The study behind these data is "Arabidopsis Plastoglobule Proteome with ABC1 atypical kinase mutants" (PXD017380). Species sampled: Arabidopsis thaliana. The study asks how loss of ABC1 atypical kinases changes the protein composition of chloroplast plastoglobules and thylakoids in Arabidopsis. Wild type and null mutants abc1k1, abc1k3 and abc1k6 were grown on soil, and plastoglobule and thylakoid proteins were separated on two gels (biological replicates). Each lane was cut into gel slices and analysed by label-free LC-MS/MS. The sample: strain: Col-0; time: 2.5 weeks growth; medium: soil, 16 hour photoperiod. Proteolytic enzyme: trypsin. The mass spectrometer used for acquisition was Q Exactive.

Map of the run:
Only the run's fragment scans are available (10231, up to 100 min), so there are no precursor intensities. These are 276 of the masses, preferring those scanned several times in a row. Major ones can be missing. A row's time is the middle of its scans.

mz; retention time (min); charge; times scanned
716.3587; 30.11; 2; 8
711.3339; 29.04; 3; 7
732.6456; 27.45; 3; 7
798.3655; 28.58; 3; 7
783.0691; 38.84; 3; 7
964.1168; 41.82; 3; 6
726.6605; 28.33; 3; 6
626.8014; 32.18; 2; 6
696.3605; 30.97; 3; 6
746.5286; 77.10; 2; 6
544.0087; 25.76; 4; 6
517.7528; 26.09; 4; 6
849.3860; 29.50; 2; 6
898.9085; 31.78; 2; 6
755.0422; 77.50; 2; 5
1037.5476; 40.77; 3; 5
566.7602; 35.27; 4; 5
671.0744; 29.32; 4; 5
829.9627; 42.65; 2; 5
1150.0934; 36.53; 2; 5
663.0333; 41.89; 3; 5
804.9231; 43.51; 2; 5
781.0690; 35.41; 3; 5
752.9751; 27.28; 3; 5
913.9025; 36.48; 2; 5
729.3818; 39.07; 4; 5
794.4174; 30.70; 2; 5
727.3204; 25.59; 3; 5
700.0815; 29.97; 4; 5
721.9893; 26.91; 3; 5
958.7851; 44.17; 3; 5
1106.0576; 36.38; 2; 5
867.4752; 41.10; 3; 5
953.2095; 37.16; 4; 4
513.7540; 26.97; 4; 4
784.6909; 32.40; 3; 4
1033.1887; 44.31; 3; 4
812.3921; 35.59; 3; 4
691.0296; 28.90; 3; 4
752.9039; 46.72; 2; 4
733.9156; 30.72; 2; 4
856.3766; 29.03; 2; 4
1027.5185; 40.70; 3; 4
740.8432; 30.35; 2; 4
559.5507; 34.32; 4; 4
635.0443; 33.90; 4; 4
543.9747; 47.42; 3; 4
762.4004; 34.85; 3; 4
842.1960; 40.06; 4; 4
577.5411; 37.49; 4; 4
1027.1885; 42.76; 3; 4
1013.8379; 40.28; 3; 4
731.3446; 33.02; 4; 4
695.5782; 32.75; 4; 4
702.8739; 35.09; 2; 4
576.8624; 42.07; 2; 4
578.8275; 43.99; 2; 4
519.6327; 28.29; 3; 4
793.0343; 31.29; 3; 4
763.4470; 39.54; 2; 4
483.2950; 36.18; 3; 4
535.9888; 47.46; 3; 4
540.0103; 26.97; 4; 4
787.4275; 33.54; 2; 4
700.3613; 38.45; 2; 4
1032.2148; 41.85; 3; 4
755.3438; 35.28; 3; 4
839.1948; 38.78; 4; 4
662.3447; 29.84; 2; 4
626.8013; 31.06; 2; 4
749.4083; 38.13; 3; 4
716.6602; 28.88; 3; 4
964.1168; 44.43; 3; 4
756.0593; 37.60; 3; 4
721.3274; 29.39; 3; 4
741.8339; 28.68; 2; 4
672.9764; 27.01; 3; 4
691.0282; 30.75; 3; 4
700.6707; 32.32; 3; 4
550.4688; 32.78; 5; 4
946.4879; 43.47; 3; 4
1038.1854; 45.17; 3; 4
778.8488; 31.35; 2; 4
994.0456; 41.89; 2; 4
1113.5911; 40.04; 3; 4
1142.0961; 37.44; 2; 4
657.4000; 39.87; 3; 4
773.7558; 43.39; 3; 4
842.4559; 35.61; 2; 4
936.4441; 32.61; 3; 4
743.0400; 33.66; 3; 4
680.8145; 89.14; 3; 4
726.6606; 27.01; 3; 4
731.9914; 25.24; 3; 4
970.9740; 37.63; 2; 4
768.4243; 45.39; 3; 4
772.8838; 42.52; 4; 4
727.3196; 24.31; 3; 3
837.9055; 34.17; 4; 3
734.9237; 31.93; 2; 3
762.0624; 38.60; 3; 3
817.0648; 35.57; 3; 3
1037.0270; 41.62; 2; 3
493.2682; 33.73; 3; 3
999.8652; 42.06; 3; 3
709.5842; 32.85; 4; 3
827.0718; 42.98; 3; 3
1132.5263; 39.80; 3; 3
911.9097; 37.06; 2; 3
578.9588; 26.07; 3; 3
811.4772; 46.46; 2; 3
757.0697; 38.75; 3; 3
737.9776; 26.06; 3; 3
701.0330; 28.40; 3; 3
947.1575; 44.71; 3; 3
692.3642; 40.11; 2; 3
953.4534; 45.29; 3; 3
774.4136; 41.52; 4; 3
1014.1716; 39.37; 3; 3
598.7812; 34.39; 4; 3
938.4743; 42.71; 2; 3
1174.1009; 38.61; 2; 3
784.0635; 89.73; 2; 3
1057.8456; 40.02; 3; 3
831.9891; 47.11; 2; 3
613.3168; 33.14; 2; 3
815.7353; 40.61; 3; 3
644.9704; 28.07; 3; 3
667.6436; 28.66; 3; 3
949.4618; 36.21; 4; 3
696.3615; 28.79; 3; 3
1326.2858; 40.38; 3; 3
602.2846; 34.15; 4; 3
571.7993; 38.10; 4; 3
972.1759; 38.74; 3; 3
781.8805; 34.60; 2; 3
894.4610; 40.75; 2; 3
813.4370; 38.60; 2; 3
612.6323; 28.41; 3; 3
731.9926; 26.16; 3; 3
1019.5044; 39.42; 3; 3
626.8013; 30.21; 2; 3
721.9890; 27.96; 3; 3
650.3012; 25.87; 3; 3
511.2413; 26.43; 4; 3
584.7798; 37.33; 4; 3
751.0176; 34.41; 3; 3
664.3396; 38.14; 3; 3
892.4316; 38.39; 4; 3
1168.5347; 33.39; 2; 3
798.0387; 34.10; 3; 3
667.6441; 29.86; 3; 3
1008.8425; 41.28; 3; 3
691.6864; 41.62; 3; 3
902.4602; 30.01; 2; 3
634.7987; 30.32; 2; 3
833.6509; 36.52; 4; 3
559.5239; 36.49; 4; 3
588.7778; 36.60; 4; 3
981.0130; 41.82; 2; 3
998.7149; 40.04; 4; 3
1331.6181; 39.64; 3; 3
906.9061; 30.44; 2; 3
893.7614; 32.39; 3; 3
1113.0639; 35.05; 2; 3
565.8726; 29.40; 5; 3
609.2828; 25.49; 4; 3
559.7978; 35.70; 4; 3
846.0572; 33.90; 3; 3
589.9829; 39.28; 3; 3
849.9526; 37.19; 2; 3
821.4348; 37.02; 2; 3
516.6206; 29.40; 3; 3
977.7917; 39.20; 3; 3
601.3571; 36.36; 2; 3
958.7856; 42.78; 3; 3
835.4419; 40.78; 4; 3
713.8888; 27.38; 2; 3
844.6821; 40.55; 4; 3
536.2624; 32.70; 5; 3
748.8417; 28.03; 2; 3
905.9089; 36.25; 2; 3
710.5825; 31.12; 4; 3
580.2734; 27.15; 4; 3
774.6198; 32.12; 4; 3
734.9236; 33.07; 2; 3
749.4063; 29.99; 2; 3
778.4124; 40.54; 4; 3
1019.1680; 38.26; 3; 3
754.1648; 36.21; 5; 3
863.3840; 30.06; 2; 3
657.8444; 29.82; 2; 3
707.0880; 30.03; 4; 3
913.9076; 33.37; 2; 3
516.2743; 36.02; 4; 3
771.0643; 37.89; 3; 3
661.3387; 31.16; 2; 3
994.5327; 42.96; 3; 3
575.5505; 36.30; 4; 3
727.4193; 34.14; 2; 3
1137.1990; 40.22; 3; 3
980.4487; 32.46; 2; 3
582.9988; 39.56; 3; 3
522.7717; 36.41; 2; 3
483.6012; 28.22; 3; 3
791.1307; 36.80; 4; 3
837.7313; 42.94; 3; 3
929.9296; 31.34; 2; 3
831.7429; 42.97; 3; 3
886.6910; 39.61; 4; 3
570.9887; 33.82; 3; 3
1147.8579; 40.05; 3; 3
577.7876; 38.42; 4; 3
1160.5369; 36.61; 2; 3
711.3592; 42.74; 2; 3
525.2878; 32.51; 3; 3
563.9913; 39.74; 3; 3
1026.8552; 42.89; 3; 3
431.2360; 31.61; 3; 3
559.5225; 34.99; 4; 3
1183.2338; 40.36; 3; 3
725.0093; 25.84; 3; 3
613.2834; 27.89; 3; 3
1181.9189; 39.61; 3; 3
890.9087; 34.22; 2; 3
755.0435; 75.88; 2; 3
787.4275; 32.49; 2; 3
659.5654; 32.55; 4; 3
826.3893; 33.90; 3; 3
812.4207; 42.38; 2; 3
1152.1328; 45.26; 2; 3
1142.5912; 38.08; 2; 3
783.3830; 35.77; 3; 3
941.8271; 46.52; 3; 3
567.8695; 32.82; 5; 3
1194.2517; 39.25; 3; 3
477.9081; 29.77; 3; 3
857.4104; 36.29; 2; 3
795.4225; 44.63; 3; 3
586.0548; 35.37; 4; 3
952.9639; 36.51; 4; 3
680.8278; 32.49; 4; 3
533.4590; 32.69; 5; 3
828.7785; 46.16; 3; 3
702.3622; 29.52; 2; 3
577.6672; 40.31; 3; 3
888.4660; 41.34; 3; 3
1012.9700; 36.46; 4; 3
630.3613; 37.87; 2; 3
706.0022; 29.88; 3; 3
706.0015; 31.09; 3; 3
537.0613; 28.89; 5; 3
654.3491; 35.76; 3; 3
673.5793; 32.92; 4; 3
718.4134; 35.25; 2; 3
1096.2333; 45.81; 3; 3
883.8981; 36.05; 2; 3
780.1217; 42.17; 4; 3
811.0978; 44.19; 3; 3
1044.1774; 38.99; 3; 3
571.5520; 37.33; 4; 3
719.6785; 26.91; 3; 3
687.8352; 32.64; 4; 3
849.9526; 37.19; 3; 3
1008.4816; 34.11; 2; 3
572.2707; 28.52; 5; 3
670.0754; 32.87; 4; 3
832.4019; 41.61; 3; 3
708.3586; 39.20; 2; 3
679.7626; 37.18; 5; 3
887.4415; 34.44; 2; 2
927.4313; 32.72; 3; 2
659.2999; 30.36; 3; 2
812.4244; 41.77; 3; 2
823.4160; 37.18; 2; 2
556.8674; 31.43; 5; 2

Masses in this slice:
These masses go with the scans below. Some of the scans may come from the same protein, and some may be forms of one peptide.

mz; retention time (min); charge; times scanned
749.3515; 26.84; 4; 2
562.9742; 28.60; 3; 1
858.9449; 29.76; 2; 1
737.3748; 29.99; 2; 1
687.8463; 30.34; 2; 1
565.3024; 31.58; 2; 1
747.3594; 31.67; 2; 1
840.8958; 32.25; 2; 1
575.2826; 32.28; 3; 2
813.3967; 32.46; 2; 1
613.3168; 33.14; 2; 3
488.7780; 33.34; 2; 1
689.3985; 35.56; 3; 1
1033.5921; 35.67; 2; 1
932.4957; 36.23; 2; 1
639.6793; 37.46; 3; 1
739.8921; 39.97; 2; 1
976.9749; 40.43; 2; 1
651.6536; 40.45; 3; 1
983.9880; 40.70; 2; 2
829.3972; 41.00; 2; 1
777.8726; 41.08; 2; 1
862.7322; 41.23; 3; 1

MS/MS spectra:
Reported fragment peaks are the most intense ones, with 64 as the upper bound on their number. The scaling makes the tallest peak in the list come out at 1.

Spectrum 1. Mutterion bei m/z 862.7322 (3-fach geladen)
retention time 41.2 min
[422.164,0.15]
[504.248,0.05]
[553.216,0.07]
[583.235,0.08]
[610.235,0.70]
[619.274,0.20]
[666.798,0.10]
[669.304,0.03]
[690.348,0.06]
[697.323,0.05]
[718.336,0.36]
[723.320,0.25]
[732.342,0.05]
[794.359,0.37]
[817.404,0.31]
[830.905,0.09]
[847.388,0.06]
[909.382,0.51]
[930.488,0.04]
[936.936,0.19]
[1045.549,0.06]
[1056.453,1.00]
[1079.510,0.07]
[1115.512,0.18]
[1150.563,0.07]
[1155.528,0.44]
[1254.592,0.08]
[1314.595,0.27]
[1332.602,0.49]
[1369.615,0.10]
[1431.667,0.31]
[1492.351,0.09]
Assigned peaks: 553.216 y4; 610.235 y5 +G; 723.320 y6 +I; 794.359 y7 +A; 909.382 y8 +D; 1056.453 y9 +F; 1155.528 y10 +V; 1254.592 y11 +V; 1369.615 y12 +D; 830.905 y14(2+) +KY; 936.936 y16(2+) +PD; 1115.512 y19(2+) +EDL; 1332.602 b11; 666.798 b11(2+); 1431.667 b12 +V; 583.235 b5-18; 1314.595 b11-18; 504.248 PDKY internal; 619.274 PDKYD internal
Peptide: ENIEDLPDKYDVVFDAIGMC(+57.02)DK
Confidence: 0.99
Source protein: NADPH-dependent alkenal/one oxidoreductase, chloroplastic (AOR, Q9ZUC1)

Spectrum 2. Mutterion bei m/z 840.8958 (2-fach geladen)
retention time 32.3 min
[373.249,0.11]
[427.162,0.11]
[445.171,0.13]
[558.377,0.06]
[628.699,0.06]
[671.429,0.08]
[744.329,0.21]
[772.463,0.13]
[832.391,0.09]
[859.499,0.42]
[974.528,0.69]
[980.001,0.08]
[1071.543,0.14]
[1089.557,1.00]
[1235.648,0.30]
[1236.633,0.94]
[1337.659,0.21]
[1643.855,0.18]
Assigned peaks: 373.249 y3 +VVR; 671.429 y6 +NIA; 772.463 y7 +T; 859.499 y8 +S; 974.528 y9 +N(+0.98); 1089.557 y10 +D; 1236.633 y11 +F; 1337.659 y12 +T; 445.171 b4; 1071.543 y10-18; 427.162 b4-18; 832.391 precursor-17(2+)
Peptide: NDNTFDN(+0.98)STNIAVVR
Confidence: 0.99
Source protein: Uncharacterized methyltransferase At2g41040, chloroplastic (At2g41040, Q0WPT7)

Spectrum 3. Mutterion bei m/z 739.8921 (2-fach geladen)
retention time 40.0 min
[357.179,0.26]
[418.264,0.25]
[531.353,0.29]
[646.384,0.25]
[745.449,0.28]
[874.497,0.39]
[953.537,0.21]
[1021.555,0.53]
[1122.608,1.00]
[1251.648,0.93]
Assigned peaks: 418.264 y4; 531.353 y5 +L; 646.384 y6 +D; 745.449 y7 +V; 874.497 y8 +E; 1021.555 y9 +F; 1122.608 y10 +T; 1251.648 y11 +E; 357.179 b3 +NLE
Peptide: NLETFEVDLGITK
Confidence: 0.99
Source protein: indole-3-glycerol-phosphate synthase (MIF21.11, Q9LUB2)

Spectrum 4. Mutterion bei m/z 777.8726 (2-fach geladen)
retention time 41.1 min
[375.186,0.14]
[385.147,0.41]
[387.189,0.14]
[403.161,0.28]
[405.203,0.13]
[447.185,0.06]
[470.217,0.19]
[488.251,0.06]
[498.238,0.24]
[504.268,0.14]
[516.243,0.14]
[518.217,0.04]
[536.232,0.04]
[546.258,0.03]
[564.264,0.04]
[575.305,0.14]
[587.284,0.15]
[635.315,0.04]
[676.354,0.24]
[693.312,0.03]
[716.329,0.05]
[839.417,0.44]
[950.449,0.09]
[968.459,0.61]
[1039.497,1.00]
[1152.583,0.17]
Assigned peaks: 405.203 y3 +EEK; 504.268 y4 +V; 575.305 y5 +A; 676.354 y6 +T; 839.417 y7 +Y; 968.459 y8 +E; 1039.497 y9 +A; 1152.583 y10 +L; 403.161 b4; 516.243 b5 +L; 587.284 b6 +A; 716.329 b7 +E; 387.189 y3-18; 950.449 y8-18; 498.238 b5-18; 488.251 a5
Peptide: (-17.03)-QFGSLAEYTAVEEK
Confidence: 0.99
Source protein: NADPH-dependent alkenal/one oxidoreductase, chloroplastic (AOR, Q9ZUC1)

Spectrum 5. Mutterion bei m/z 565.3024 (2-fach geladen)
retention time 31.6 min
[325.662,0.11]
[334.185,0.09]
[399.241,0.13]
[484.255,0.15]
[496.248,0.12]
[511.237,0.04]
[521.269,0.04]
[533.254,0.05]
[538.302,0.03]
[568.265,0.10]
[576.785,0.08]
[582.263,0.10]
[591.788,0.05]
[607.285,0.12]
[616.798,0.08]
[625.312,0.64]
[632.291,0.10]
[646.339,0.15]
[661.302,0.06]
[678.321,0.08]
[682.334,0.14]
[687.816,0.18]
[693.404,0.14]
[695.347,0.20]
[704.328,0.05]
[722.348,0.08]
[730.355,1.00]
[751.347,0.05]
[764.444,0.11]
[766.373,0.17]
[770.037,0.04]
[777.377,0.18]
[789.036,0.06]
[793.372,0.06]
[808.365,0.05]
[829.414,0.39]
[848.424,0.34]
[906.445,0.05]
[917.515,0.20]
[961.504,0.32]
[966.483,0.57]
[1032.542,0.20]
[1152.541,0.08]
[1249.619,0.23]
Assigned peaks: 533.254 y5; 646.339 y6 +I; 777.377 y7 +M; 848.424 y8 +A; 961.504 y9 +I; 1032.542 y10 +A; 484.255 b5
Peptide: PAIAMIADAEK
Confidence: 0.99
Source protein: Bifunctional L-3-cyanoalanine synthase/cysteine synthase C1, mitochondrial (CYSC1, Q9S757)

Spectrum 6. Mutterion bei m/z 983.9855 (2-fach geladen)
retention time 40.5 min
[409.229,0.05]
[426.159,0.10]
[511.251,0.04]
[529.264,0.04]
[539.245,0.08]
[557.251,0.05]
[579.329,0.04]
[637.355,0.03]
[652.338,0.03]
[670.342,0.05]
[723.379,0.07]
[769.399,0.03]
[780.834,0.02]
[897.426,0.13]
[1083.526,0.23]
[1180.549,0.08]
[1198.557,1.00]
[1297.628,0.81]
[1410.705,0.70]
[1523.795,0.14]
Assigned peaks: 579.329 y5; 723.379 y7 +GS; 897.426 y8 +C(+71.04); 1083.526 y10 +VS; 1198.557 y11 +D; 1297.628 y12 +V; 1410.705 y13 +L; 1523.795 y14 +L; 557.251 b6; 670.342 b7 +L; 769.399 b8 +V; 1180.549 y11-18; 426.159 b5-18; 539.245 b6-18; 652.338 b7-18; 529.264 a6
Peptide: EAEGGLLVDVSC(+71.04)GSGLFSR
Confidence: 0.40
Source protein: Uncharacterized methyltransferase At2g41040, chloroplastic (At2g41040, Q0WPT7), if the peptide is right

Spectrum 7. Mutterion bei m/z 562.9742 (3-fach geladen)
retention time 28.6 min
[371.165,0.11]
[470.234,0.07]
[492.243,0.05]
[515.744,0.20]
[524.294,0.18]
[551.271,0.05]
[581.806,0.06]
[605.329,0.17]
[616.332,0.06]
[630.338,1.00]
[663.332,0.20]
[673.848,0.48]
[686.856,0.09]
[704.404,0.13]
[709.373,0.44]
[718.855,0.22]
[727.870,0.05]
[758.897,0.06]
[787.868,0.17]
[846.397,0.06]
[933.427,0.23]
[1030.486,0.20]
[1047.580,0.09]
Assigned peaks: 492.243 y4; 605.329 y5 +L; 704.404 y6 +V; 1047.580 y9 +GTK(+57.02); 524.294 y9(2+); 581.806 y10(2+) +D; 630.338 y11(2+) +P; 673.848 y12(2+) +S; 709.373 y13(2+) +A; 758.897 y14(2+) +V
Peptide: GLVASPDGTK(+57.02)VLETSR
Confidence: 0.70
Source protein: Porphobilinogen deaminase, chloroplastic (HEMC, Q43316), if the peptide is right

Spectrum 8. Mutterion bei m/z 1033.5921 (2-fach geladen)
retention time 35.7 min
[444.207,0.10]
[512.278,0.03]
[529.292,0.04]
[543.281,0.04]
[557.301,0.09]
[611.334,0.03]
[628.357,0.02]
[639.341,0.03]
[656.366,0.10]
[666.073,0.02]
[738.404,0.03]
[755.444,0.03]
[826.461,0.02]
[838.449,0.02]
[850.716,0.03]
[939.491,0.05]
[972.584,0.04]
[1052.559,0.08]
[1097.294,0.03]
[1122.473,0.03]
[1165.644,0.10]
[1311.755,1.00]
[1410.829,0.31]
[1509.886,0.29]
Assigned peaks: 972.584 y8; 1311.755 y11 +PEI; 1410.829 y12 +V; 1509.886 y13 +V; 444.207 b4; 557.301 b5 +I; 656.366 b6 +V; 755.444 b7 +V; 826.461 y7-18; 639.341 b6-17; 738.404 b7-17; 838.449 b15-18(2+)
Peptide: LESNIVVPEIKEDQVLIK
Confidence: 0.90
Source protein: NADPH-dependent alkenal/one oxidoreductase, chloroplastic (AOR, Q9ZUC1)

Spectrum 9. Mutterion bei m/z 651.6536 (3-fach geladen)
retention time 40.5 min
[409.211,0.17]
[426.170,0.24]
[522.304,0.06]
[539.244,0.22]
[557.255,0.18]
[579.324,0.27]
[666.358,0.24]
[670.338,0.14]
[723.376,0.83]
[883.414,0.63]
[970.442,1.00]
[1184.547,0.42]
Assigned peaks: 522.304 y4; 579.324 y5 +G; 666.358 y6 +S; 723.376 y7 +G; 883.414 y8 +C(+57.02); 970.442 y9 +S; 1184.547 y11 +DV; 557.255 b6; 670.338 b7 +L; 426.170 b5-18; 539.244 b6-18
Peptide: EAEGGLLVDVSC(+57.02)GSGLFSR
Confidence: 0.99
Source protein: Uncharacterized methyltransferase At2g41040, chloroplastic (At2g41040, Q0WPT7)

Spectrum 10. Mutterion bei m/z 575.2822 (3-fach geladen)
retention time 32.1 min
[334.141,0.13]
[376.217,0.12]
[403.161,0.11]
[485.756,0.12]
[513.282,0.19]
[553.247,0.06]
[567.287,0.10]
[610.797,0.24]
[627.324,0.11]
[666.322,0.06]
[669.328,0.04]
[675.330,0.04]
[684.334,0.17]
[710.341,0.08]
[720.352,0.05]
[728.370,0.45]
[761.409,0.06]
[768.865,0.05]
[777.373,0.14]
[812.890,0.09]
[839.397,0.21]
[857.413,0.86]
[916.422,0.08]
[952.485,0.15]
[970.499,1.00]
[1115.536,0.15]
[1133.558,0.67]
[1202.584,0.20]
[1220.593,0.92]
Assigned peaks: 376.217 y4; 513.282 y5 +H; 627.324 y6 +N; 728.370 y7 +T; 857.413 y8 +E; 970.499 y9 +L; 485.756 y9(2+); 1133.558 y10 +Y; 567.287 y10(2+); 1220.593 y11 +S; 610.797 y11(2+); 684.334 y12(2+) +F; 777.373 y14(2+) +DA; 812.890 y15(2+) +A; 710.341 b13(2+); 839.397 y8-18; 952.485 y9-18; 1115.536 y10-18; 1202.584 y11-18; 675.330 y12-18(2+); 768.865 y14-17(2+); 334.141 DAF internal
Peptide: VADAFSYLETNHATGK
Confidence: 0.99
Source protein: NADPH-dependent alkenal/one oxidoreductase, chloroplastic (AOR, Q9ZUC1)

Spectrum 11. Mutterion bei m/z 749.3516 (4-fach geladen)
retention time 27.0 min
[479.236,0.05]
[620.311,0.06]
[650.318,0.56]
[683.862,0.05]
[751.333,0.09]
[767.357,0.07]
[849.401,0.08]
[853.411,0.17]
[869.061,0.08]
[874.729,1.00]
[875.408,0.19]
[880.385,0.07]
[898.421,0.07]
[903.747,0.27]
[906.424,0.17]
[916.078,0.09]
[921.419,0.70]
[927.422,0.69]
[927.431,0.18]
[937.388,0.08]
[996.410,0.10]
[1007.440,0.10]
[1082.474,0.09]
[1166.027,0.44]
Assigned peaks: no assignments
Peptide: unassigned

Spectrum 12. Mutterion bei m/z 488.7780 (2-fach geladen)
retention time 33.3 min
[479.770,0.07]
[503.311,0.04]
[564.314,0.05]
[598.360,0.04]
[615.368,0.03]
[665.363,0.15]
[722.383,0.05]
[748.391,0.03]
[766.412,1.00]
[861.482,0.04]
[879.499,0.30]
Assigned peaks: 564.314 y4; 665.363 y5 +T; 766.412 y6 +T; 879.499 y7 +I; 748.391 y6-18; 861.482 y7-18; 479.770 precursor-18(2+)
Peptide: PITTELFR
Confidence: 0.95
Source protein: Uncharacterized methyltransferase At2g41040, chloroplastic (At2g41040, Q0WPT7)

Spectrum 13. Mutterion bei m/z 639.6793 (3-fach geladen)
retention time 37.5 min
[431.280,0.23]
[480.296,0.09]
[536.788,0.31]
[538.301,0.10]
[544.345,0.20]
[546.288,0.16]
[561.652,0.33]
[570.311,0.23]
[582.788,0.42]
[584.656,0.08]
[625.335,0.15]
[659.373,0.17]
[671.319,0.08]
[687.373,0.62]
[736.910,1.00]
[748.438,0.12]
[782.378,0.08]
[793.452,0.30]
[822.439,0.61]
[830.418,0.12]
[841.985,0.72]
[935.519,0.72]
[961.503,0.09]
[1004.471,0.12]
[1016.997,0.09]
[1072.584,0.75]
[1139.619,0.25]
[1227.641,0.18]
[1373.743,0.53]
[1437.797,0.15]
Assigned peaks: 544.345 y5; 659.373 y6 +D; 822.439 y7 +Y; 935.519 y8 +L; 1072.584 y9 +H; 536.788 y9(2+); 1373.743 y12 +STL; 687.373 y12(2+); 736.910 y13(2+) +V; 793.452 y14(2+) +L; 841.985 y15(2+) +P; 561.652 y15(3+)
Peptide: M(+15.99)SPLVSTLHLYDIANVK
Confidence: 0.99
Source protein: Malate dehydrogenase, chloroplastic (At3g47520, Q9SN86)

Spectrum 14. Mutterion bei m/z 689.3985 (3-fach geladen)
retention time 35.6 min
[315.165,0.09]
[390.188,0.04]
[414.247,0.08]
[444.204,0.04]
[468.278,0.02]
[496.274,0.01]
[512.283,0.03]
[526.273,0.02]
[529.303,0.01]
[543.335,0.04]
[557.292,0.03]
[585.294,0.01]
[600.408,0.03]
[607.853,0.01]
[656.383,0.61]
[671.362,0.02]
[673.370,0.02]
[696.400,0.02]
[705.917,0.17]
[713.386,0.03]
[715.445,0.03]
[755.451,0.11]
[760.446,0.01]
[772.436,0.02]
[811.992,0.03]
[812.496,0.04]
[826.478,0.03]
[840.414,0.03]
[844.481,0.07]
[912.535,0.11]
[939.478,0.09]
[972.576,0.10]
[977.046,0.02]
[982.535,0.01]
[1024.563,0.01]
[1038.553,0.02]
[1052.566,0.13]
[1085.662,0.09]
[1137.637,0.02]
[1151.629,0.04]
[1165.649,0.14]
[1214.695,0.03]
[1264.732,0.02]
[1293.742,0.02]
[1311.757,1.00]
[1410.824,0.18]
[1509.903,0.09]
The same neutral mass as scan 8, at another charge and at about the same time. The peaks in common include that scan's b4, b5, y8, y11, y12 and y13.
Assigned peaks: 600.408 y5; 715.445 y6 +D; 844.481 y7 +E; 972.576 y8 +K; 1085.662 y9 +I; 543.335 y9(2+); 1214.695 y10 +E; 607.853 y10(2+); 1311.757 y11 +P; 656.383 y11(2+); 1410.824 y12 +V; 705.917 y12(2+); 1509.903 y13 +V; 755.451 y13(2+); 811.992 y14(2+) +I; 912.535 y16(2+) +SN; 977.046 y17(2+) +E; 444.204 b4; 557.292 b5 +I; 826.478 y7-18; 1293.742 y11-18; 529.303 a5; 315.165 SNI internal; 812.496 y14(2+) iso1
Peptide: LESNIVVPEIKEDQVLIK
Confidence: 0.99
Source protein: NADPH-dependent alkenal/one oxidoreductase, chloroplastic (AOR, Q9ZUC1)

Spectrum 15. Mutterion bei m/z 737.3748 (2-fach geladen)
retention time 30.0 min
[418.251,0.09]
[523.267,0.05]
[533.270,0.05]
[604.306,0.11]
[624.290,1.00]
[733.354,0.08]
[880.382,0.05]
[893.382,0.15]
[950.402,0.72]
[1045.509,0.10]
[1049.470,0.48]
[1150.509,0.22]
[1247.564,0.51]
Assigned peaks: 533.270 y5; 604.306 y6 +A; 733.354 y7 +E; 893.382 y8 +C(+57.02); 950.402 y9 +G; 1049.470 y10 +V; 1150.509 y11 +T; 1247.564 y12 +P; 624.290 y12(2+)
Peptide: LLPTVGC(+57.02)EADAATR
Confidence: 0.99
Source protein: N-acyl-aliphatic-L-amino acid amidohydrolase (F20D10.340, Q9SZM2)

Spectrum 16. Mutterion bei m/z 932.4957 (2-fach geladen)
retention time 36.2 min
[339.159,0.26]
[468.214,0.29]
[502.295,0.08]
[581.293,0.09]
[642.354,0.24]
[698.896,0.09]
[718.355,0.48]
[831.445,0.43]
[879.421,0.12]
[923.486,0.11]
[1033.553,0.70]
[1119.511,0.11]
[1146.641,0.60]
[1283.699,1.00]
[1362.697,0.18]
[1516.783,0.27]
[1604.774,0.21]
Assigned peaks: 502.295 y5; 1033.553 y10; 1146.641 y11 +L; 1283.699 y12 +H; 642.354 y12(2+); 698.896 y13(2+) +I; 468.214 b4; 581.293 b5 +I; 718.355 b6 +H; 831.445 b7 +L; 1362.697 b12; 923.486 precursor-18(2+)
Peptide: (-17.03)-QVQEIHLTTSLEQGGIK
Confidence: 0.90
Source protein: AT3g23700/MYM9_3 (SRRP1, Q9LK47)

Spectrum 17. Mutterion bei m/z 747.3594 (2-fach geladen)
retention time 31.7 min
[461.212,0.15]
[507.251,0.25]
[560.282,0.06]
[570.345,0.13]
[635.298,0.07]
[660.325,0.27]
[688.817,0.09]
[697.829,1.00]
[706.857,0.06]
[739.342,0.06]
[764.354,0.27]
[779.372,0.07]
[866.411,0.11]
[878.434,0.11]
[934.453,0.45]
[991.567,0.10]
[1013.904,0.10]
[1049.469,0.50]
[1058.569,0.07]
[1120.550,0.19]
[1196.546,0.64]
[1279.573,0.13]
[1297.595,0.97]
Assigned peaks: 507.251 y5; 635.298 y6 +Q; 764.354 y7 +E; 934.453 y9 +GL; 1049.469 y10 +D; 1196.546 y11 +F; 1297.595 y12 +T; 697.829 y13(2+) +P; 560.282 b5; 1279.573 y12-18; 688.817 y13-18(2+)
Peptide: VPTFDGLEQSSDAK
Confidence: 0.99
Source protein: Phosphoserine aminotransferase 2, chloroplastic (PSAT2, Q9SHP0)

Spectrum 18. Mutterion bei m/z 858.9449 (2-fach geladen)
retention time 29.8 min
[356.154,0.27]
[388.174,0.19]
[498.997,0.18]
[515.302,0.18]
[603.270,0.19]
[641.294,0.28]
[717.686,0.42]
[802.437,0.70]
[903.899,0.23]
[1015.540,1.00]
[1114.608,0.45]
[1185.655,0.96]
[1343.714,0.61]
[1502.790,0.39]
Assigned peaks: 1015.540 y10; 1114.608 y11 +V; 1185.655 y12 +A; 1343.714 y14 +SA; 603.270 b7; 356.154 b4-18
Peptide: SQSASAAVNVTADASIPK
Confidence: 0.90
Source protein: NADPH-dependent alkenal/one oxidoreductase, chloroplastic (AOR, Q9ZUC1)

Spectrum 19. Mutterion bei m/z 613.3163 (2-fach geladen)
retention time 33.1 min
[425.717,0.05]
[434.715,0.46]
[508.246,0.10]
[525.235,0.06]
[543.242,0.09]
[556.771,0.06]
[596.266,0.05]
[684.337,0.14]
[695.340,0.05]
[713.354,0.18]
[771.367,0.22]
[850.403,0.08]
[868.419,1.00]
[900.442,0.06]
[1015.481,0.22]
Assigned peaks: 684.337 y7; 771.367 y8 +S; 868.419 y9 +P; 434.715 y9(2+); 1015.481 y10 +F; 508.246 y10(2+); 556.771 y11(2+) +P; 900.442 b9; 850.403 y9-18; 543.242 PSGSVD internal
Peptide: LPFPSGSVDAVH
Confidence: 0.99
Source protein: Uncharacterized methyltransferase At2g41040, chloroplastic (At2g41040, Q0WPT7)

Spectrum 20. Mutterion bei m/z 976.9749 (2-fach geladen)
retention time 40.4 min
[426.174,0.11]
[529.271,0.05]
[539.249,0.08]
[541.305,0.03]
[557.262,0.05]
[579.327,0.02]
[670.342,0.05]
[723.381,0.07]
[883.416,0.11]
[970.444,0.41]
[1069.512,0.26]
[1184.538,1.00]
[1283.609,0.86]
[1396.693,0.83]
The same neutral mass as scan 9, at another charge and at about the same time. Shared peaks include scan 9's b6, b7, y5, y7, y8, y9 and y11.
Assigned peaks: 579.327 y5; 723.381 y7 +GS; 883.416 y8 +C(+57.02); 970.444 y9 +S; 1069.512 y10 +V; 1184.538 y11 +D; 1283.609 y12 +V; 1396.693 y13 +L; 557.262 b6; 670.342 b7 +L; 539.249 b6-18
Peptide: EAEGGLLVDVSC(+57.02)GSGLFSR
Confidence: 0.90
Source protein: Uncharacterized methyltransferase At2g41040, chloroplastic (At2g41040, Q0WPT7)

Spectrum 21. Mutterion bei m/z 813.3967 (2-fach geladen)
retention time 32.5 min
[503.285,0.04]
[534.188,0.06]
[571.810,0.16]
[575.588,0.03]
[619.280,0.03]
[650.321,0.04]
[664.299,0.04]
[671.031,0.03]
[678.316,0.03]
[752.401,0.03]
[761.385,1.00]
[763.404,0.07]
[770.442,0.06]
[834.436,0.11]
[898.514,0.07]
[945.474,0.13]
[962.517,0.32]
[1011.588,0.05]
Assigned peaks: 503.285 y5; 650.321 y6 +M(+15.99); 763.404 y7 +I; 834.436 y8 +A; 962.517 y9 +Q; 664.299 b6; 770.442 y8-64; 945.474 y9-17; 1011.588 y10-64; 534.188 b5-17
Peptide: GSYENLQAIM(+15.99)EAGVK
Confidence: 0.90
Source protein: indole-3-glycerol-phosphate synthase (MIF21.11, Q9LUB2)

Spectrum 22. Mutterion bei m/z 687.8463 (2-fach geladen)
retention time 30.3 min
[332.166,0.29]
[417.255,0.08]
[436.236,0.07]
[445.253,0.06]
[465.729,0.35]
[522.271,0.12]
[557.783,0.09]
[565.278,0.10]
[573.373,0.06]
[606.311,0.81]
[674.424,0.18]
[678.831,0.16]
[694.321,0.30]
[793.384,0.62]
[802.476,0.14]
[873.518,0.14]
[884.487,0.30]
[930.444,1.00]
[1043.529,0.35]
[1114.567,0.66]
Assigned peaks: 436.236 y3 +NFR; 565.278 y4 +E; 694.321 y5 +E; 793.384 y6 +V; 930.444 y7 +H; 465.729 y7(2+); 1043.529 y8 +L; 522.271 y8(2+); 1114.567 y9 +A; 557.783 y9(2+); 606.311 y10(2+) +P; 332.166 b3 +YPA; 445.253 b4 +L; 417.255 a4; 678.831 precursor-18(2+)
Peptide: YPALHVEENFR
Confidence: 0.99
Source protein: Porphobilinogen deaminase, chloroplastic (HEMC, Q43316)

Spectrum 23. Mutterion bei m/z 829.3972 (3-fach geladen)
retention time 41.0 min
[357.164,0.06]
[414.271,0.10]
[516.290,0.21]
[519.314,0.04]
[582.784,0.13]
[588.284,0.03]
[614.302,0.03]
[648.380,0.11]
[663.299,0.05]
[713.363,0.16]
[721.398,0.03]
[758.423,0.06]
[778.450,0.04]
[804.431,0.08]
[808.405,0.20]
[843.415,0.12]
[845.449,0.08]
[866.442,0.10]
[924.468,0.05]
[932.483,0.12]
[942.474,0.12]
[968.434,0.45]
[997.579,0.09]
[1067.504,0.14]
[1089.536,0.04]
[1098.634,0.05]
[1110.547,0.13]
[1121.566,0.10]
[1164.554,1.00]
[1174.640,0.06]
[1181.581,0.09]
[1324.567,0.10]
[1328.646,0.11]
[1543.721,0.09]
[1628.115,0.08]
Assigned peaks: 516.290 y4; 808.405 y6 +YE; 968.434 y7 +C(+57.02); 1067.504 y8 +V; 1164.554 y9 +P; 582.784 y9(2+); 1324.567 y10 +C(+57.02); 614.302 b5; 843.415 b7 +TQ; 942.474 b8 +V; 1089.536 b9 +F; 924.468 b8-18
Peptide: IEIEETQVFAC(+57.02)PVC(+57.02)YEPLMR selected as M+2
Confidence: 0.99
Source protein: Uncharacterized methyltransferase At2g41040, chloroplastic (At2g41040, Q0WPT7)

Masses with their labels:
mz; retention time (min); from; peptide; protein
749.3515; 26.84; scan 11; unknown; -
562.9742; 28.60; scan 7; GLVASPDGTK(+57.02)VLETSR (uncertain); HEMC, if the peptide is right
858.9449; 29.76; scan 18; SQSASAAVNVTADASIPK; AOR
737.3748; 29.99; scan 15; LLPTVGC(+57.02)EADAATR; F20D10.340
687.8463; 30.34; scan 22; YPALHVEENFR; HEMC
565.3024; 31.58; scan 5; PAIAMIADAEK; CYSC1
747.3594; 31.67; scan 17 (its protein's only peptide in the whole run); VPTFDGLEQSSDAK; PSAT2 (rests on one peptide)
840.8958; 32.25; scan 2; NDNTFDN(+0.98)STNIAVVR; At2g41040
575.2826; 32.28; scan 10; VADAFSYLETNHATGK; AOR
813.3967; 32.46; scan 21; GSYENLQAIM(+15.99)EAGVK; MIF21.11
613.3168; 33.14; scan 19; LPFPSGSVDAVH; At2g41040
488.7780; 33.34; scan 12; PITTELFR; At2g41040
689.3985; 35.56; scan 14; LESNIVVPEIKEDQVLIK; AOR
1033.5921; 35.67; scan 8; LESNIVVPEIKEDQVLIK; AOR
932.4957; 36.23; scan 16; (-17.03)-QVQEIHLTTSLEQGGIK; SRRP1
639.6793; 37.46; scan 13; M(+15.99)SPLVSTLHLYDIANVK; At3g47520
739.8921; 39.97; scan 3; NLETFEVDLGITK; MIF21.11
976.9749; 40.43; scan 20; EAEGGLLVDVSC(+57.02)GSGLFSR; At2g41040
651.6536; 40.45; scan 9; EAEGGLLVDVSC(+57.02)GSGLFSR; At2g41040
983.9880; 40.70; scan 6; EAEGGLLVDVSC(+71.04)GSGLFSR (only a guess); At2g41040, if the peptide is right
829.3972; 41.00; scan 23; IEIEETQVFAC(+57.02)PVC(+57.02)YEPLMR selected as M+2; At2g41040
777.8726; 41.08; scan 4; (-17.03)-QFGSLAEYTAVEEK; AOR
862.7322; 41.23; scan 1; ENIEDLPDKYDVVFDAIGMC(+57.02)DK; AOR

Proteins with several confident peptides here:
- Scans 1, 4, 8, 10, 14 and 18: 5 peptides of NADPH-dependent alkenal/one oxidoreductase, chloroplastic (AOR, Q9ZUC1). These scans cover residues 59-76, 94-111, 178-191, 282-303 and 364-379 of its 386 residues.
- Scans 2, 9, 12, 19, 20 and 23: 5 peptides of Uncharacterized methyltransferase At2g41040, chloroplastic (At2g41040, Q0WPT7). These scans cover residues 71-90, 138-145, 182-200, 230-244 and 250-261 of its 352 residues. Scan 6 may belong here too.
- Scans 3 and 21: 2 peptides of indole-3-glycerol-phosphate synthase (MIF21.11, Q9LUB2). These scans cover residues 206-220 and 300-312 of its 379 residues.